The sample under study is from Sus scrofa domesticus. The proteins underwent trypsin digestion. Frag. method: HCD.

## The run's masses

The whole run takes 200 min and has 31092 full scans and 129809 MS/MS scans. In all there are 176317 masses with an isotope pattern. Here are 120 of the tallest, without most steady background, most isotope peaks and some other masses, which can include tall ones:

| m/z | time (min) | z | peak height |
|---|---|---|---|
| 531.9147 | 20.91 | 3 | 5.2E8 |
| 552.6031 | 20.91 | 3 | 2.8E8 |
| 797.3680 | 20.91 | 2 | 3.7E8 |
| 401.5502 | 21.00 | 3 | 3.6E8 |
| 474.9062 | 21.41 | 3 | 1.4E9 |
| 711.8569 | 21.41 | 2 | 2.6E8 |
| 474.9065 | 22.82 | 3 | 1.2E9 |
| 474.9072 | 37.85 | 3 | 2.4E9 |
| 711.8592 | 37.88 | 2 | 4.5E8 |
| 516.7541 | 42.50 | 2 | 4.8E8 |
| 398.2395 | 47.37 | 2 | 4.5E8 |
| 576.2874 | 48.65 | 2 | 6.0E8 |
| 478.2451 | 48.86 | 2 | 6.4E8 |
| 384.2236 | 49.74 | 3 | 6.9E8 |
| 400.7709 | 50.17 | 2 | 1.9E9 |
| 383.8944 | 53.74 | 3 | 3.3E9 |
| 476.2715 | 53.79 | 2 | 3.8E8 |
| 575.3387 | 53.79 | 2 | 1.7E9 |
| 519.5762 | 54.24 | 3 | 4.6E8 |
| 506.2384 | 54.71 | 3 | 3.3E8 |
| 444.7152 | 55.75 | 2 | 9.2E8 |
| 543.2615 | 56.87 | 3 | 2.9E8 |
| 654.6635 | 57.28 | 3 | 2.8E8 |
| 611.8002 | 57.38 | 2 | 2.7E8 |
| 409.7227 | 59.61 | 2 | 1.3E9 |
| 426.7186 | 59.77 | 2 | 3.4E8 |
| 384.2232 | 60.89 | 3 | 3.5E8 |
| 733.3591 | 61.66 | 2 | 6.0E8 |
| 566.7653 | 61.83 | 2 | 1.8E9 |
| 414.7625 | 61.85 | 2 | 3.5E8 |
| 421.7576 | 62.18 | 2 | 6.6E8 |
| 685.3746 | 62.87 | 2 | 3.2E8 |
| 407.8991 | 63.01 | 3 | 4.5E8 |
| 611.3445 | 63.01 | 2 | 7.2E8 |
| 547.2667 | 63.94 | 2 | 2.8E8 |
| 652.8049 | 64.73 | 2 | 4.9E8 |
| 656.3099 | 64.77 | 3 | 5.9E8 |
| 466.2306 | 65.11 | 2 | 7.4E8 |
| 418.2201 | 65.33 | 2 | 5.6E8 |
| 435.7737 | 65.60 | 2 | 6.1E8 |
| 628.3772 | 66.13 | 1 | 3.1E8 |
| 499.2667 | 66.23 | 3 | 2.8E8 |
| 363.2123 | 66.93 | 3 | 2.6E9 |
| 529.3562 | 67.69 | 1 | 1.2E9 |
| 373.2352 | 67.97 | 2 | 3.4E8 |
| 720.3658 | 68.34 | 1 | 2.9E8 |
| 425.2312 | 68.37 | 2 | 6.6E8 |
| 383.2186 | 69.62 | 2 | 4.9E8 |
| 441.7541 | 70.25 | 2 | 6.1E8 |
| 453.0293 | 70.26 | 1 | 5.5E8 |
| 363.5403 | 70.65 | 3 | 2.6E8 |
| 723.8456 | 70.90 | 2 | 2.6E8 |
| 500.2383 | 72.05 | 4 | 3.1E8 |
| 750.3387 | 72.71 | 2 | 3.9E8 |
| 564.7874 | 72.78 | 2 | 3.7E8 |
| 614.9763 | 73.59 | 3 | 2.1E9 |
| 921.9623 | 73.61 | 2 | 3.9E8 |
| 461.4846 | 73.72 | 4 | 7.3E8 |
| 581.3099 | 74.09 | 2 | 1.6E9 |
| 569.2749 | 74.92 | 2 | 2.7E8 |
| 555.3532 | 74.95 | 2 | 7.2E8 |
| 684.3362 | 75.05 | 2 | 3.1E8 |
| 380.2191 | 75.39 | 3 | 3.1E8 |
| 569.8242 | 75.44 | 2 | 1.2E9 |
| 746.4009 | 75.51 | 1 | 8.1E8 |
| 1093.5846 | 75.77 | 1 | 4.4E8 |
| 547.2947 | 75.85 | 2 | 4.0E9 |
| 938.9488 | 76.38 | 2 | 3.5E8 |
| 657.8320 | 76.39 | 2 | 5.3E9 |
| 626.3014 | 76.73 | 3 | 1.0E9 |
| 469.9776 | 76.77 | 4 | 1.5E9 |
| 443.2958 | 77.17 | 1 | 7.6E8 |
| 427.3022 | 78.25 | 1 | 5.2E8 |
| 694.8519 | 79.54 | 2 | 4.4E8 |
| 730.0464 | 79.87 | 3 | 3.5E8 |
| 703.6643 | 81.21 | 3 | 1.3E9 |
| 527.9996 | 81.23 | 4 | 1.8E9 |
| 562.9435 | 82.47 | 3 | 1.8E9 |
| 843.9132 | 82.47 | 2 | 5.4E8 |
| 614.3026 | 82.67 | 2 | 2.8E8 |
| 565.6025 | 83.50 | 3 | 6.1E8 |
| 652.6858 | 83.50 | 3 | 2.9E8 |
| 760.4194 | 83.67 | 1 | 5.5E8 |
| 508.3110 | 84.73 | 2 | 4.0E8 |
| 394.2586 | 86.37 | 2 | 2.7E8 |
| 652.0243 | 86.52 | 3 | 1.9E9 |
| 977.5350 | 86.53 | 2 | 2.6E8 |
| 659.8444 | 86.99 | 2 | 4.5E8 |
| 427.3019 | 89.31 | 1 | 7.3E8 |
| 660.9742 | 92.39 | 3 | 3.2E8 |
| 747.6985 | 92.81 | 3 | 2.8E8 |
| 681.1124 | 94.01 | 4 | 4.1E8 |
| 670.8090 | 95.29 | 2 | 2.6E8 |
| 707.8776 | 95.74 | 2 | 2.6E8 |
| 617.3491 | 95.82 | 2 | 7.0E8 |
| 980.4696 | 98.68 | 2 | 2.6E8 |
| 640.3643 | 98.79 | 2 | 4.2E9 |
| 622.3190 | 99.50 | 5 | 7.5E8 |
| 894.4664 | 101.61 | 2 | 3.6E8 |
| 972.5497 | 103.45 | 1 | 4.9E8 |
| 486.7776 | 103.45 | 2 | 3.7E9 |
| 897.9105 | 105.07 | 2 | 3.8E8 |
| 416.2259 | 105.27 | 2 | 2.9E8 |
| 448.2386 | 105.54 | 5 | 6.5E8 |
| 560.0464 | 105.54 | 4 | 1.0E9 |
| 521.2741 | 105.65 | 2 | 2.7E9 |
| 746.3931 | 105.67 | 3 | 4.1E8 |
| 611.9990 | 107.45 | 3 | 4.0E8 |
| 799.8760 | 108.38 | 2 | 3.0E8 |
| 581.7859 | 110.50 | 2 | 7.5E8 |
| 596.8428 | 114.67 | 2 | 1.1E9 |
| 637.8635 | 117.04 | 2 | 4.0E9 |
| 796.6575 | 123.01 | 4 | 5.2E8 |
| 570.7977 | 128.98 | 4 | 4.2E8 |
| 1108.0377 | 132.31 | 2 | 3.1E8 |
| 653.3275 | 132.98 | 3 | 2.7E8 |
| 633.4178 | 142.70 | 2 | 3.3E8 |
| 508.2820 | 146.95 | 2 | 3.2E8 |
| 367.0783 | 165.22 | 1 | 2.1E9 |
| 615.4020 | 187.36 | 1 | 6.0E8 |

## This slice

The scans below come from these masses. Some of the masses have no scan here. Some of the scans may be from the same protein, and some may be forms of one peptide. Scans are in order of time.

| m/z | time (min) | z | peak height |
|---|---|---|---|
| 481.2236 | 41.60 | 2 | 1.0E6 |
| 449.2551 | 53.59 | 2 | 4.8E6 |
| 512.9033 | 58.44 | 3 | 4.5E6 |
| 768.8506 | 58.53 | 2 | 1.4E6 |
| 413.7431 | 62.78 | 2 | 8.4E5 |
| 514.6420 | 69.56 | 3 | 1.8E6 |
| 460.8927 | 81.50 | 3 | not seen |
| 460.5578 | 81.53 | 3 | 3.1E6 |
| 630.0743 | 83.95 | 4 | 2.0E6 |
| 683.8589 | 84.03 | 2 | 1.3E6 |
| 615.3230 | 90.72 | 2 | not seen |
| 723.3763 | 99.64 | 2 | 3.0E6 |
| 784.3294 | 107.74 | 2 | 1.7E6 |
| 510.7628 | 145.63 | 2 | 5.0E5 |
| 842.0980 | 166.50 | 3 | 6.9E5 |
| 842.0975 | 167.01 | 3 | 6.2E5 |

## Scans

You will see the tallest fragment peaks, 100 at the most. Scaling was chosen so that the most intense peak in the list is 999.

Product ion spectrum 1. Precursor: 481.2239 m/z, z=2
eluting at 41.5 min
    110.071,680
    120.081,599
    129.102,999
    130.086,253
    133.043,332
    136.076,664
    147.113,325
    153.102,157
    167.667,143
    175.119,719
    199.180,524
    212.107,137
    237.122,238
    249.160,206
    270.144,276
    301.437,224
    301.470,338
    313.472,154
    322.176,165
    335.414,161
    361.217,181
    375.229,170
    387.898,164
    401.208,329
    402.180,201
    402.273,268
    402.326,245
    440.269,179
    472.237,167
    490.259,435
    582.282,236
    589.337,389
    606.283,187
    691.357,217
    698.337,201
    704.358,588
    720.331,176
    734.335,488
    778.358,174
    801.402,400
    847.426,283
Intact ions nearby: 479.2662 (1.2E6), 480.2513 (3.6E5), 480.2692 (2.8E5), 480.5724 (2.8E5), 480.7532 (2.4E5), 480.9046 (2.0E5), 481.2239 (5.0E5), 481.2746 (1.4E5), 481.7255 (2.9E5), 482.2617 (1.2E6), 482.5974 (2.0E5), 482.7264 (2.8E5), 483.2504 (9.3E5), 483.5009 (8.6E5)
Fragment assignments: 175.119 [y(1)+], 704.358 [y(6)+], 490.259 [y(4)+], 801.402 [y(7)+], 589.337 [y(5)+], 133.043 [a(1)+], 401.208 [y(7)++], 237.122 [y(4)-NH3++], 361.217 [y(3)+]
Leading candidate: C(cam)PDVEVSR (prob. 0.99)

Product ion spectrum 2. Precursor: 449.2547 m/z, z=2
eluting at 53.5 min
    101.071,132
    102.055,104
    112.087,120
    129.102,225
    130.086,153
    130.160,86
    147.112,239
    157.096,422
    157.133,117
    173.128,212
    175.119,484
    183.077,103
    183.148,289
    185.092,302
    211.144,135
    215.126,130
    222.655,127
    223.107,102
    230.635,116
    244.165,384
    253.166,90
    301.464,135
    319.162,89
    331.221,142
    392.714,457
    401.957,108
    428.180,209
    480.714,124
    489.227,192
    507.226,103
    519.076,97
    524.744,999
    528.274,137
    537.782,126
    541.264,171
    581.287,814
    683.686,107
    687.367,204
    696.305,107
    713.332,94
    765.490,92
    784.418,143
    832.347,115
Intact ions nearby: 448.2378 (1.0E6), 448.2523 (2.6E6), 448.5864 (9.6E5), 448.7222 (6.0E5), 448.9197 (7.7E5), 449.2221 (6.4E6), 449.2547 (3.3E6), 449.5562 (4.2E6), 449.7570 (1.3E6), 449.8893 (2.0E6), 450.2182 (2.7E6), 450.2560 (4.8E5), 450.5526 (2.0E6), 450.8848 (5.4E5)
Fragment assignments: 392.714 [y(7)++], 244.165 [y(2)+], 183.148 [a(2)+], 147.112 [y(1)+], 129.102 [y(1)-H2O+], 428.180 [internal PDSQ], 687.367 [y(6)+], 541.264 [b(5)+], 130.086 [y(1)-NH3+], 784.418 [y(7)+], 211.144 [b(2)+], 101.071 [Q immonium]
Leading candidate: LPDSQIPK (prob. 0.85)

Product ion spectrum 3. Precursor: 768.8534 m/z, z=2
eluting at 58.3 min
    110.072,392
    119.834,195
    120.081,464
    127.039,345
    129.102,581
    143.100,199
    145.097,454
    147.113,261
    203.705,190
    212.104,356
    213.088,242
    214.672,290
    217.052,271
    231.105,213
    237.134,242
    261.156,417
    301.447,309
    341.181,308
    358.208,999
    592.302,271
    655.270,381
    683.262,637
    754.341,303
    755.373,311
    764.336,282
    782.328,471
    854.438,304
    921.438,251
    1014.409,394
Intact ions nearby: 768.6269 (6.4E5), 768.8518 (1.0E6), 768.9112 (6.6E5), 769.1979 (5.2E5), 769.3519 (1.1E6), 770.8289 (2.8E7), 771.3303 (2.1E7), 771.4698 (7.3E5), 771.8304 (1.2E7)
Fragment assignments: 358.208 [y(3)+], 683.262 [b(6)+], 129.102 [y(1)-H2O+], 782.328 [b(7)+], 120.081 [F immonium], 261.156 [y(2)+], 1014.409 [b(9)-H2O+], 110.072 [H immonium], 655.270 [a(6)+], 212.104 [internal PN], 755.373 [y(6)+], 341.181 [y(3)-NH3+], 854.438 [y(7)+], 592.302 [y(5)+], 147.113 [y(1)+], 237.134 [internal HV]
Leading candidate: ASEEEHVYSFPNK (prob. 0.99)

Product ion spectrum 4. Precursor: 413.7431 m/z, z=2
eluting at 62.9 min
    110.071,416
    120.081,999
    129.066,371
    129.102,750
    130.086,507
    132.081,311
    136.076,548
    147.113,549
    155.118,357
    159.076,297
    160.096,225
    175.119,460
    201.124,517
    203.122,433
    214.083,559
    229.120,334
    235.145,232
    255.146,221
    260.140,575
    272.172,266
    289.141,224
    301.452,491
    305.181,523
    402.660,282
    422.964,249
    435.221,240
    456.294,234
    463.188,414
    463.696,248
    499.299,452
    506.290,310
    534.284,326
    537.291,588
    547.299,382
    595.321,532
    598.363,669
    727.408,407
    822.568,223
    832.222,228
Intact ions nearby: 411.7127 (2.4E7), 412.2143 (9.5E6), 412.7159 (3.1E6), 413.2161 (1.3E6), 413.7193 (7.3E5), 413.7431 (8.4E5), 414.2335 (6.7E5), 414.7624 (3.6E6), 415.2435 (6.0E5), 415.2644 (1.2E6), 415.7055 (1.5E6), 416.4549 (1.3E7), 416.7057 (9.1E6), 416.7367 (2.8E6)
Fragment assignments: 598.363 [y(5)+], 201.124 [a(2)+], 175.119 [y(1)+], 499.299 [y(4)+], 727.408 [y(6)+], 229.120 [b(2)+], 272.172 [y(2)+], 255.146 [y(2)-NH3+]
Leading candidate: VEVNIPR (prob. 0.98)

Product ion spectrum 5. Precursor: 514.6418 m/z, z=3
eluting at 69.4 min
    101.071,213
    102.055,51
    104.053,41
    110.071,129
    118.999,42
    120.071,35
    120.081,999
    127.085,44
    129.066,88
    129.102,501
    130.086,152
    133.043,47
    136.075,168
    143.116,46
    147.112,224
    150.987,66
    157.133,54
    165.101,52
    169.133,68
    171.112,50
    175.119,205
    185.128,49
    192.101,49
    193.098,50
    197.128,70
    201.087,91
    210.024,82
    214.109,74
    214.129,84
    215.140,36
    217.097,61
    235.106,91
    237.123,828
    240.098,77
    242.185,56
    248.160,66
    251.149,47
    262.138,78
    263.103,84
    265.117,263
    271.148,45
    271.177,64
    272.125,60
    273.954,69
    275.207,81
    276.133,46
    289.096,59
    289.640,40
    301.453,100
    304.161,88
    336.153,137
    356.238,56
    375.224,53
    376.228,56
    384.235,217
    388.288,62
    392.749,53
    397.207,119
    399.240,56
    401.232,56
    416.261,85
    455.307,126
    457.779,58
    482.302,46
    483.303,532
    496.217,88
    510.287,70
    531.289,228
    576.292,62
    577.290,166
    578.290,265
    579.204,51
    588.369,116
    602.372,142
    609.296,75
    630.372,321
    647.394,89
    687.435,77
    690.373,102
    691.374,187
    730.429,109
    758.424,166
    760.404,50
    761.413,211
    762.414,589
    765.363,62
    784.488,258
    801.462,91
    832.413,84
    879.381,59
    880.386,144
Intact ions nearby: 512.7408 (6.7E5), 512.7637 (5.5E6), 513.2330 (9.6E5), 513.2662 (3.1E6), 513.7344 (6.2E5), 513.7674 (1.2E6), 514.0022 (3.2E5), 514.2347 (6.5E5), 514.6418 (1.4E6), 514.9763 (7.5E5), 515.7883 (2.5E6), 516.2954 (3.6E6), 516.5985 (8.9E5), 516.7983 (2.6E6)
Fragment assignments: 120.081 [F immonium], 483.303 [b(4)+], 129.102 [y(1)-H2O+], 630.372 [b(5)+], 784.488 [y(7)+], 147.112 [y(1)+], 384.235 [b(3)+], 101.071 [Q immonium], 758.424 [b(6)+], 130.086 [y(1)-NH3+], 602.372 [a(5)+], 455.307 [a(4)+], 397.207 [internal PVAE], 588.369 [y(5)+], 730.429 [a(6)+], 275.207 [y(2)+], 687.435 [y(6)+], 510.287 [internal PVAEL], 388.288 [y(3)+], 356.238 [a(3)+], 392.749 [y(7)++], 102.055 [E immonium], 271.148 [b(2)+]
Leading candidate: RNLVFQPVAELKK (prob. 0.99)

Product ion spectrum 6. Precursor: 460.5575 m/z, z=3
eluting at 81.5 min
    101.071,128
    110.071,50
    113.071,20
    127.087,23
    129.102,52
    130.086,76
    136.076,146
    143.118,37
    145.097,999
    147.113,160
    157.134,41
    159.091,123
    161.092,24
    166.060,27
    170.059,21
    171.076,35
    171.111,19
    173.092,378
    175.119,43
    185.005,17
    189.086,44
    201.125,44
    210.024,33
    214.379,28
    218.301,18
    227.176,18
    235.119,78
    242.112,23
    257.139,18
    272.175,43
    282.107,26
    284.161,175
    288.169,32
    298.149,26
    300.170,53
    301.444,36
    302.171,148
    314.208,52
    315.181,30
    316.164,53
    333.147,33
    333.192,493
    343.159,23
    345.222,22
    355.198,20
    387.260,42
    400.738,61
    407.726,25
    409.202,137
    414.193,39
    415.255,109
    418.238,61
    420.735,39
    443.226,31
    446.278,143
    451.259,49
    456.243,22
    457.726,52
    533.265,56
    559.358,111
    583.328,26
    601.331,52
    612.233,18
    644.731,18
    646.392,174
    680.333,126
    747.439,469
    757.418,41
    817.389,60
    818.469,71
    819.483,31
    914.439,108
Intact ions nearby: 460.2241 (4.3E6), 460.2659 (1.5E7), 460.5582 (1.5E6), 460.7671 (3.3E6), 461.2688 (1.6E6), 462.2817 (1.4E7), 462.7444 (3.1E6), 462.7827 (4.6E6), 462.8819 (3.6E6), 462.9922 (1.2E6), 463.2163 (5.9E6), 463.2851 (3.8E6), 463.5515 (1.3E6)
Fragment assignments: 136.076 [Y immonium], 409.202 [y(7)++], 680.333 [y(6)+], 914.439 [y(8)+], 418.238 [y(4)+], 817.389 [y(7)+], 533.265 [y(5)+], 457.726 [y(8)++], 110.071 [H immonium], 175.119 [y(1)+], 143.118 [a(2)+], 171.111 [b(2)+]
Leading candidate: LGMYPHFDSVGR at M+1 (prob. 0.90)

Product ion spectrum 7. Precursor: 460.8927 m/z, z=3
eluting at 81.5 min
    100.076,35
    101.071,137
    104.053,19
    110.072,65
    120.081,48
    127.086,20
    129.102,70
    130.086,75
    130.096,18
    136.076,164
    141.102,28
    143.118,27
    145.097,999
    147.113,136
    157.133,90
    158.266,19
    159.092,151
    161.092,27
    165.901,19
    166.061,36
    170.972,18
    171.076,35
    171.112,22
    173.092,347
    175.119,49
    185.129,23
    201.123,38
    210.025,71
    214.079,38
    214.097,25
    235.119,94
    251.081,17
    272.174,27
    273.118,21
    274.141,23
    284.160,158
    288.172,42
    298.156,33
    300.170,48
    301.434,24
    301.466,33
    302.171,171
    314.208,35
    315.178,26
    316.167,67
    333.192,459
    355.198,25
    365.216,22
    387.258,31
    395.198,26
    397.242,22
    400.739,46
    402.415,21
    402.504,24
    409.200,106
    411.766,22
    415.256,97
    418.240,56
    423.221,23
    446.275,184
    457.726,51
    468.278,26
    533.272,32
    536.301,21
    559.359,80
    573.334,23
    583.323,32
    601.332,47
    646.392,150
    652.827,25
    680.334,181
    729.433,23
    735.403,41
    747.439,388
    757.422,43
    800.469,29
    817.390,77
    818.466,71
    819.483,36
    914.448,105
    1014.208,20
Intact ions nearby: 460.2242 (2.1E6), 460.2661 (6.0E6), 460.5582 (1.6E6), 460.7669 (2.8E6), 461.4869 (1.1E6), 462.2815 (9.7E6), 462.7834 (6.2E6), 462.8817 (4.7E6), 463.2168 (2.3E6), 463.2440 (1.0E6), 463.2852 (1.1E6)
Fragment assignments: 680.334 [y(6)+], 136.076 [Y immonium], 409.200 [y(7)++], 914.448 [y(8)+], 817.390 [y(7)+], 110.072 [H immonium], 418.240 [y(4)+], 457.726 [y(8)++], 175.119 [y(1)+], 120.081 [F immonium], 533.272 [y(5)+], 143.118 [a(2)+], 171.112 [b(2)+], 104.053 [M immonium]
Leading candidate: LGMYPHFDSVGR at M+2 (prob. 0.95)

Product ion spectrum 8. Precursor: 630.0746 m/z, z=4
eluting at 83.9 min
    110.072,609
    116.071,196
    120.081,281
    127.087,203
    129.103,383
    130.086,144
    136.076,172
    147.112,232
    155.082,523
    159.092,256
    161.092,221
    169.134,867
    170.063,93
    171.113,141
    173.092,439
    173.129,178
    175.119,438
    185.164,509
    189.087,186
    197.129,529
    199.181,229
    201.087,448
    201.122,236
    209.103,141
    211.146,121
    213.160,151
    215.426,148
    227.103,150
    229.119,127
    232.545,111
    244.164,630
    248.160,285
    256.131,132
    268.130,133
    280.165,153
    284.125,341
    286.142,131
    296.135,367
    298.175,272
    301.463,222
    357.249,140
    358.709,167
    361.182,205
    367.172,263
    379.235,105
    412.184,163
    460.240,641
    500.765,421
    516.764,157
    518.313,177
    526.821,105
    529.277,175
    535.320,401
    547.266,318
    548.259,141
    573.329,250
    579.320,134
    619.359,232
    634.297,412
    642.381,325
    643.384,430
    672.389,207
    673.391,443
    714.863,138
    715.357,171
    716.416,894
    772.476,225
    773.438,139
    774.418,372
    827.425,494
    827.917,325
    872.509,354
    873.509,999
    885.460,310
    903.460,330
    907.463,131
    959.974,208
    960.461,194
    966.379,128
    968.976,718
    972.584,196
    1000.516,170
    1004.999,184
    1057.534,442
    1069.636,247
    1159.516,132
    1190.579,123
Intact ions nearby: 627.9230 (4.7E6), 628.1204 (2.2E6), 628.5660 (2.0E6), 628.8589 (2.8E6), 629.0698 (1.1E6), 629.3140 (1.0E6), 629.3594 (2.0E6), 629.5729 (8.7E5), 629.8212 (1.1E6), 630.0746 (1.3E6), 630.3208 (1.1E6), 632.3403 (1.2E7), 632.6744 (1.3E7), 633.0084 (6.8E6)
Fragment assignments: 968.976 [y(17)++], 110.072 [H immonium], 185.164 [a(2)+], 827.425 [y(14)++], 175.119 [y(1)+], 634.297 [y(5)+], 547.266 [y(4)+], 159.092 [W immonium], 959.974 [y(17)-H2O++], 361.182 [y(3)+], 960.461 [y(17)-NH3++], 213.160 [b(2)+], 714.863 [y(12)++], 579.320 [b(6)+], 1159.516 [y(10)+]
Leading candidate: LVASHAPGEPQLRPEGELSWADR at M+2 (prob. 0.90)

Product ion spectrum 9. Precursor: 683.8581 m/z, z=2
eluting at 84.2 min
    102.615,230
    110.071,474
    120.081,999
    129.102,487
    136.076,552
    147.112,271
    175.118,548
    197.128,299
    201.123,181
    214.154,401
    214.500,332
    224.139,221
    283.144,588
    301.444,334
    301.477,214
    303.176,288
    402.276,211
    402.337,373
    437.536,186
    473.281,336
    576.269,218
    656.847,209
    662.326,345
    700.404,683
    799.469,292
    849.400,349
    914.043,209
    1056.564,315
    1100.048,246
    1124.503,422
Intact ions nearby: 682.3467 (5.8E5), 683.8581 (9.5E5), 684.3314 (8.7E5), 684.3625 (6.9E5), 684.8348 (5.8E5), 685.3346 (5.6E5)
Fragment assignments: 120.081 [F immonium], 700.404 [y(6)+], 283.144 [a(2)+], 136.076 [Y immonium], 175.118 [y(1)+], 473.281 [y(4)+], 1056.564 [y(9)+], 799.469 [y(7)+], 303.176 [y(2)+]
Leading candidate: FYEQVVQGIQR (prob. 0.99)

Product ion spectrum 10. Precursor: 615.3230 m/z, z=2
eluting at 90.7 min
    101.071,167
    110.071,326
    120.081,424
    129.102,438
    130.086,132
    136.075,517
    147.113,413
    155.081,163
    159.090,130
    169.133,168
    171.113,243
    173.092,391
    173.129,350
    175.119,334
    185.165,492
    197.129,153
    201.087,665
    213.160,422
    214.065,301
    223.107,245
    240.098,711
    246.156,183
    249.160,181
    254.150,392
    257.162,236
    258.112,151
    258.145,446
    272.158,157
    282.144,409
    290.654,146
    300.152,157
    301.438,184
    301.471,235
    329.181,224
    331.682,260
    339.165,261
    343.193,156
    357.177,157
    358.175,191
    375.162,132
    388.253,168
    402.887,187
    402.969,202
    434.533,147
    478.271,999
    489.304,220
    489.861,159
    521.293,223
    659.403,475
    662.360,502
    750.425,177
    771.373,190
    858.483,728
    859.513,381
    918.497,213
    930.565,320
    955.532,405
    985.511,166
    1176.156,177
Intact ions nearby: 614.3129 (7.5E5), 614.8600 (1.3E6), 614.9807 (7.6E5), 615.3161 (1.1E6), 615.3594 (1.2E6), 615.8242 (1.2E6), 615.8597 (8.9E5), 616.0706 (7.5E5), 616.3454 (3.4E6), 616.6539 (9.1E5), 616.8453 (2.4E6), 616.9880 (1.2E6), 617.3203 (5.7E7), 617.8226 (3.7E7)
Fragment assignments: -
Leading candidate: not identified

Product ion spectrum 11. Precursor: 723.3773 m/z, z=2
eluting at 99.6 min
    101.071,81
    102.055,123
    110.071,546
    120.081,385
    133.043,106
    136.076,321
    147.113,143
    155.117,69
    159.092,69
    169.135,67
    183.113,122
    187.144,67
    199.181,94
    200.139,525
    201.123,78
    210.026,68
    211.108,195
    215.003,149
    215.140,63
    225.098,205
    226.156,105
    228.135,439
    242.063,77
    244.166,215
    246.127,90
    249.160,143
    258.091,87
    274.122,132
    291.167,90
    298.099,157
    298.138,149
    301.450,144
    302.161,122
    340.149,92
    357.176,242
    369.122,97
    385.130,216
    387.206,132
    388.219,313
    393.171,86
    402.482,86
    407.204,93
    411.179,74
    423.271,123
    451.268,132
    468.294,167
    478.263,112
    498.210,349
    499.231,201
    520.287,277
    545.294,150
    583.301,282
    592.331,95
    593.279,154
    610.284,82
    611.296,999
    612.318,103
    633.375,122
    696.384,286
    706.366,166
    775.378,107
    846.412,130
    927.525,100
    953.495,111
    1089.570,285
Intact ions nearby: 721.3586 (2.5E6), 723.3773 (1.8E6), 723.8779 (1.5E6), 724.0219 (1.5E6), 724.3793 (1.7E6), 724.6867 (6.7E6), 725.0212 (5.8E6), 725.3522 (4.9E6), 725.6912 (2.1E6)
Fragment assignments: 200.139 [a(2)+], 228.135 [b(2)+], 136.076 [Y immonium], 1089.570 [y(9)+], 357.176 [b(3)+], 244.166 [y(2)+], 499.231 [internal PC(cam)LQ], 211.108 [b(2)-NH3+], 545.294 [y(9)++], 147.113 [y(1)+], 102.055 [E immonium], 478.263 [y(4)+], 775.378 [internal PC(cam)LQIY], 133.043 [C(cam) immonium], 226.156 [y(2)-H2O+], 612.318 [internal PC(cam)LQI], 340.149 [b(3)-NH3+], 101.071 [Q immonium]
Leading candidate: NLEPC(cam)LQIYAPK (prob. 0.90)

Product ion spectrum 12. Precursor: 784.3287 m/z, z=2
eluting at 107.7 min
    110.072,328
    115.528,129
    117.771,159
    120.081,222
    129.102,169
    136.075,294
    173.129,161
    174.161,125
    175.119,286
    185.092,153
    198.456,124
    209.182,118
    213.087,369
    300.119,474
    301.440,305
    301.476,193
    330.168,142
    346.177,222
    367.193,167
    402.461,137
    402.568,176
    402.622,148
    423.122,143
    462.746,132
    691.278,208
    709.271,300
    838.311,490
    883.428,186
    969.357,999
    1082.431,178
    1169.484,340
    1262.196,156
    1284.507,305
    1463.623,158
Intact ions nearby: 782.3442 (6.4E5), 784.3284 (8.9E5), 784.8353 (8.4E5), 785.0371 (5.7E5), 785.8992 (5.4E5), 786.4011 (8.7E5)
Fragment assignments: 969.357 [y(8)+], 838.311 [y(7)+], 300.119 [internal SPD], 1169.484 [y(10)+], 1284.507 [y(11)+], 709.271 [y(6)+], 175.119 [y(1)+], 691.278 [y(12)++], 1082.431 [y(9)+]
Leading candidate: VSPDSIMEC(cam)AMGDR (prob. 0.99)

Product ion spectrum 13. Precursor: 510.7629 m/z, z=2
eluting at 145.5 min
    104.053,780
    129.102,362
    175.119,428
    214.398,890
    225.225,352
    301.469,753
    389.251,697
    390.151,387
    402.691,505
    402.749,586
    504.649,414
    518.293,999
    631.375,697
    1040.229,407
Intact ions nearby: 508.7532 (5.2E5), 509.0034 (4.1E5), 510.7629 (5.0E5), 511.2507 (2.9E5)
Fragment assignments: 518.293 [y(4)+], 104.053 [M immonium], 389.251 [y(3)+], 631.375 [y(5)+], 175.119 [y(1)+], 390.151 [b(3)+]
Leading candidate: (pyro)-QFMLETLR (prob. 0.99)

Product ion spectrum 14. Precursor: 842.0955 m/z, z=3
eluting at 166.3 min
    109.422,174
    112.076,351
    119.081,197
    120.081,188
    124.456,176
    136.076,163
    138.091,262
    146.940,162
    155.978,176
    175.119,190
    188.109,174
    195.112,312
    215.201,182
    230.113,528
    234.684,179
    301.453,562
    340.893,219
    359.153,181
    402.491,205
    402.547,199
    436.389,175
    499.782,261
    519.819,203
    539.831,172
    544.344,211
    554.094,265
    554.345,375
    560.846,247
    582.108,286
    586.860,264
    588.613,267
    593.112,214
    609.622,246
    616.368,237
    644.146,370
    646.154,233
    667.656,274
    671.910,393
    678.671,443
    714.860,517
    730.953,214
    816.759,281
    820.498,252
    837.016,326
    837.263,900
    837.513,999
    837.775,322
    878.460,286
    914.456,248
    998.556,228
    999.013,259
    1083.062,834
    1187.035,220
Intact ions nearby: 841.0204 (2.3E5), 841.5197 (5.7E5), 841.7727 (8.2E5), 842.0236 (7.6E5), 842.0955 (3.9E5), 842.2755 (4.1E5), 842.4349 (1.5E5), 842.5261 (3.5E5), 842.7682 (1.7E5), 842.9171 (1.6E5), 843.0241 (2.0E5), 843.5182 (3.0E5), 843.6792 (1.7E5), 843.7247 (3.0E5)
Fragment assignments: 1083.062 [y(18)++], 230.113 [b(2)+], 714.860 [y(10)++], 878.460 [y(13)++], 499.782 [y(7)++], 999.013 [y(16)++], 998.556 [y(7)+], 175.119 [y(1)+], 359.153 [b(3)+]
Leading candidate: TQEPAGLAVIDWEDWRPVWVR at M+1 (prob. 0.90)

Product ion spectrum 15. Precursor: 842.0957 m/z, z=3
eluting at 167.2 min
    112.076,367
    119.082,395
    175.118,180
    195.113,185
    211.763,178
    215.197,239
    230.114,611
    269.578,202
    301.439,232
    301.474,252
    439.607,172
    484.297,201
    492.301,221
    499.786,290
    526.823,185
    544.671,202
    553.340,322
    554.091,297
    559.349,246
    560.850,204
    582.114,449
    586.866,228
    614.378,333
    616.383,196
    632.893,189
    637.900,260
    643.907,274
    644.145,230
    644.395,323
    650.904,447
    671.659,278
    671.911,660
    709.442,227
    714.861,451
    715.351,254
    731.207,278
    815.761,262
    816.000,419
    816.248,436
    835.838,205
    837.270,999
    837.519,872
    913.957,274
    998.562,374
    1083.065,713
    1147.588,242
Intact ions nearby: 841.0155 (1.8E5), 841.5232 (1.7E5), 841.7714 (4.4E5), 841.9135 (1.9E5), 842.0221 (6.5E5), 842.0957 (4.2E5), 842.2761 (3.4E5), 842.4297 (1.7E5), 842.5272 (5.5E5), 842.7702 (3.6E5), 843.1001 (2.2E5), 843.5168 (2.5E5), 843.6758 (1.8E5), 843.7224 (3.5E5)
Fragment assignments: 1083.065 [y(18)++], 230.114 [b(2)+], 714.861 [y(10)++], 998.562 [y(7)+], 499.786 [y(7)++], 913.957 [y(14)++], 1147.588 [y(19)++], 175.118 [y(1)+]
Leading candidate: TQEPAGLAVIDWEDWRPVWVR at M+1 (prob. 0.90)

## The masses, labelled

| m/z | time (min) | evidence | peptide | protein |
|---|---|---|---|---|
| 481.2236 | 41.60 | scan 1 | C(cam)PDVEVSR | HYAL2 |
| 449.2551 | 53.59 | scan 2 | LPDSQIPK | ATP-dependent 6-phosphofructokinase (A0A480PMR5) |
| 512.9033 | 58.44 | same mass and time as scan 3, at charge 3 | ASEEEHVYSFPNK | PXN |
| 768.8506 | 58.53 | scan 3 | ASEEEHVYSFPNK | PXN |
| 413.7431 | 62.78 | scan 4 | VEVNIPR | PELO |
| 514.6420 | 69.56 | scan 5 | RNLVFQPVAELKK | ATP-dependent 6-phosphofructokinase (A0A480PMR5) |
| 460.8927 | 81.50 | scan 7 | LGMYPHFDSVGR at M+2 | HYAL2 |
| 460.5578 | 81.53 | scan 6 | LGMYPHFDSVGR at M+1 | HYAL2 |
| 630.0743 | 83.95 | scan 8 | LVASHAPGEPQLRPEGELSWADR at M+2 | HYAL2 |
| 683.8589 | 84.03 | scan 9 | FYEQVVQGIQR | PELO |
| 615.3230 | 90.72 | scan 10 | unassigned | - |
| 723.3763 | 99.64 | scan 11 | NLEPC(cam)LQIYAPK | IFI30 |
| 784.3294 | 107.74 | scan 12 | VSPDSIMEC(cam)AMGDR | IFI30 |
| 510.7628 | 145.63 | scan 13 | (pyro)-QFMLETLR | HYAL2 |
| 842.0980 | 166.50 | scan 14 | TQEPAGLAVIDWEDWRPVWVR at M+1 | HYAL2 |
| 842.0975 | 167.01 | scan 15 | TQEPAGLAVIDWEDWRPVWVR at M+1 | HYAL2 |

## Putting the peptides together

- Scans 1, 6, 7, 8, 13, 14 and 15: 5 peptides of Hyaluronidase (HYAL2, A0A4X1SK14). These scans cover residues 86-97, 126-146, 188-195, 230-237 and 399-421 of its 476 residues.
- Scans 2 and 5: 2 peptides of ATP-dependent 6-phosphofructokinase (A0A480PMR5). These scans cover residues 392-399 and 716-728 of its 781 residues.
- Scans 4 and 9: 2 peptides of Protein pelota homolog (PELO, A0A8D1MBS1). These scans cover residues 163-169 and 185-195 of its 385 residues.
- Scans 11 and 12: 2 peptides of Gamma-interferon-inducible-lysosomal thiol reductase (IFI30, B3SP85). These scans cover residues 154-179 of its 246 residues.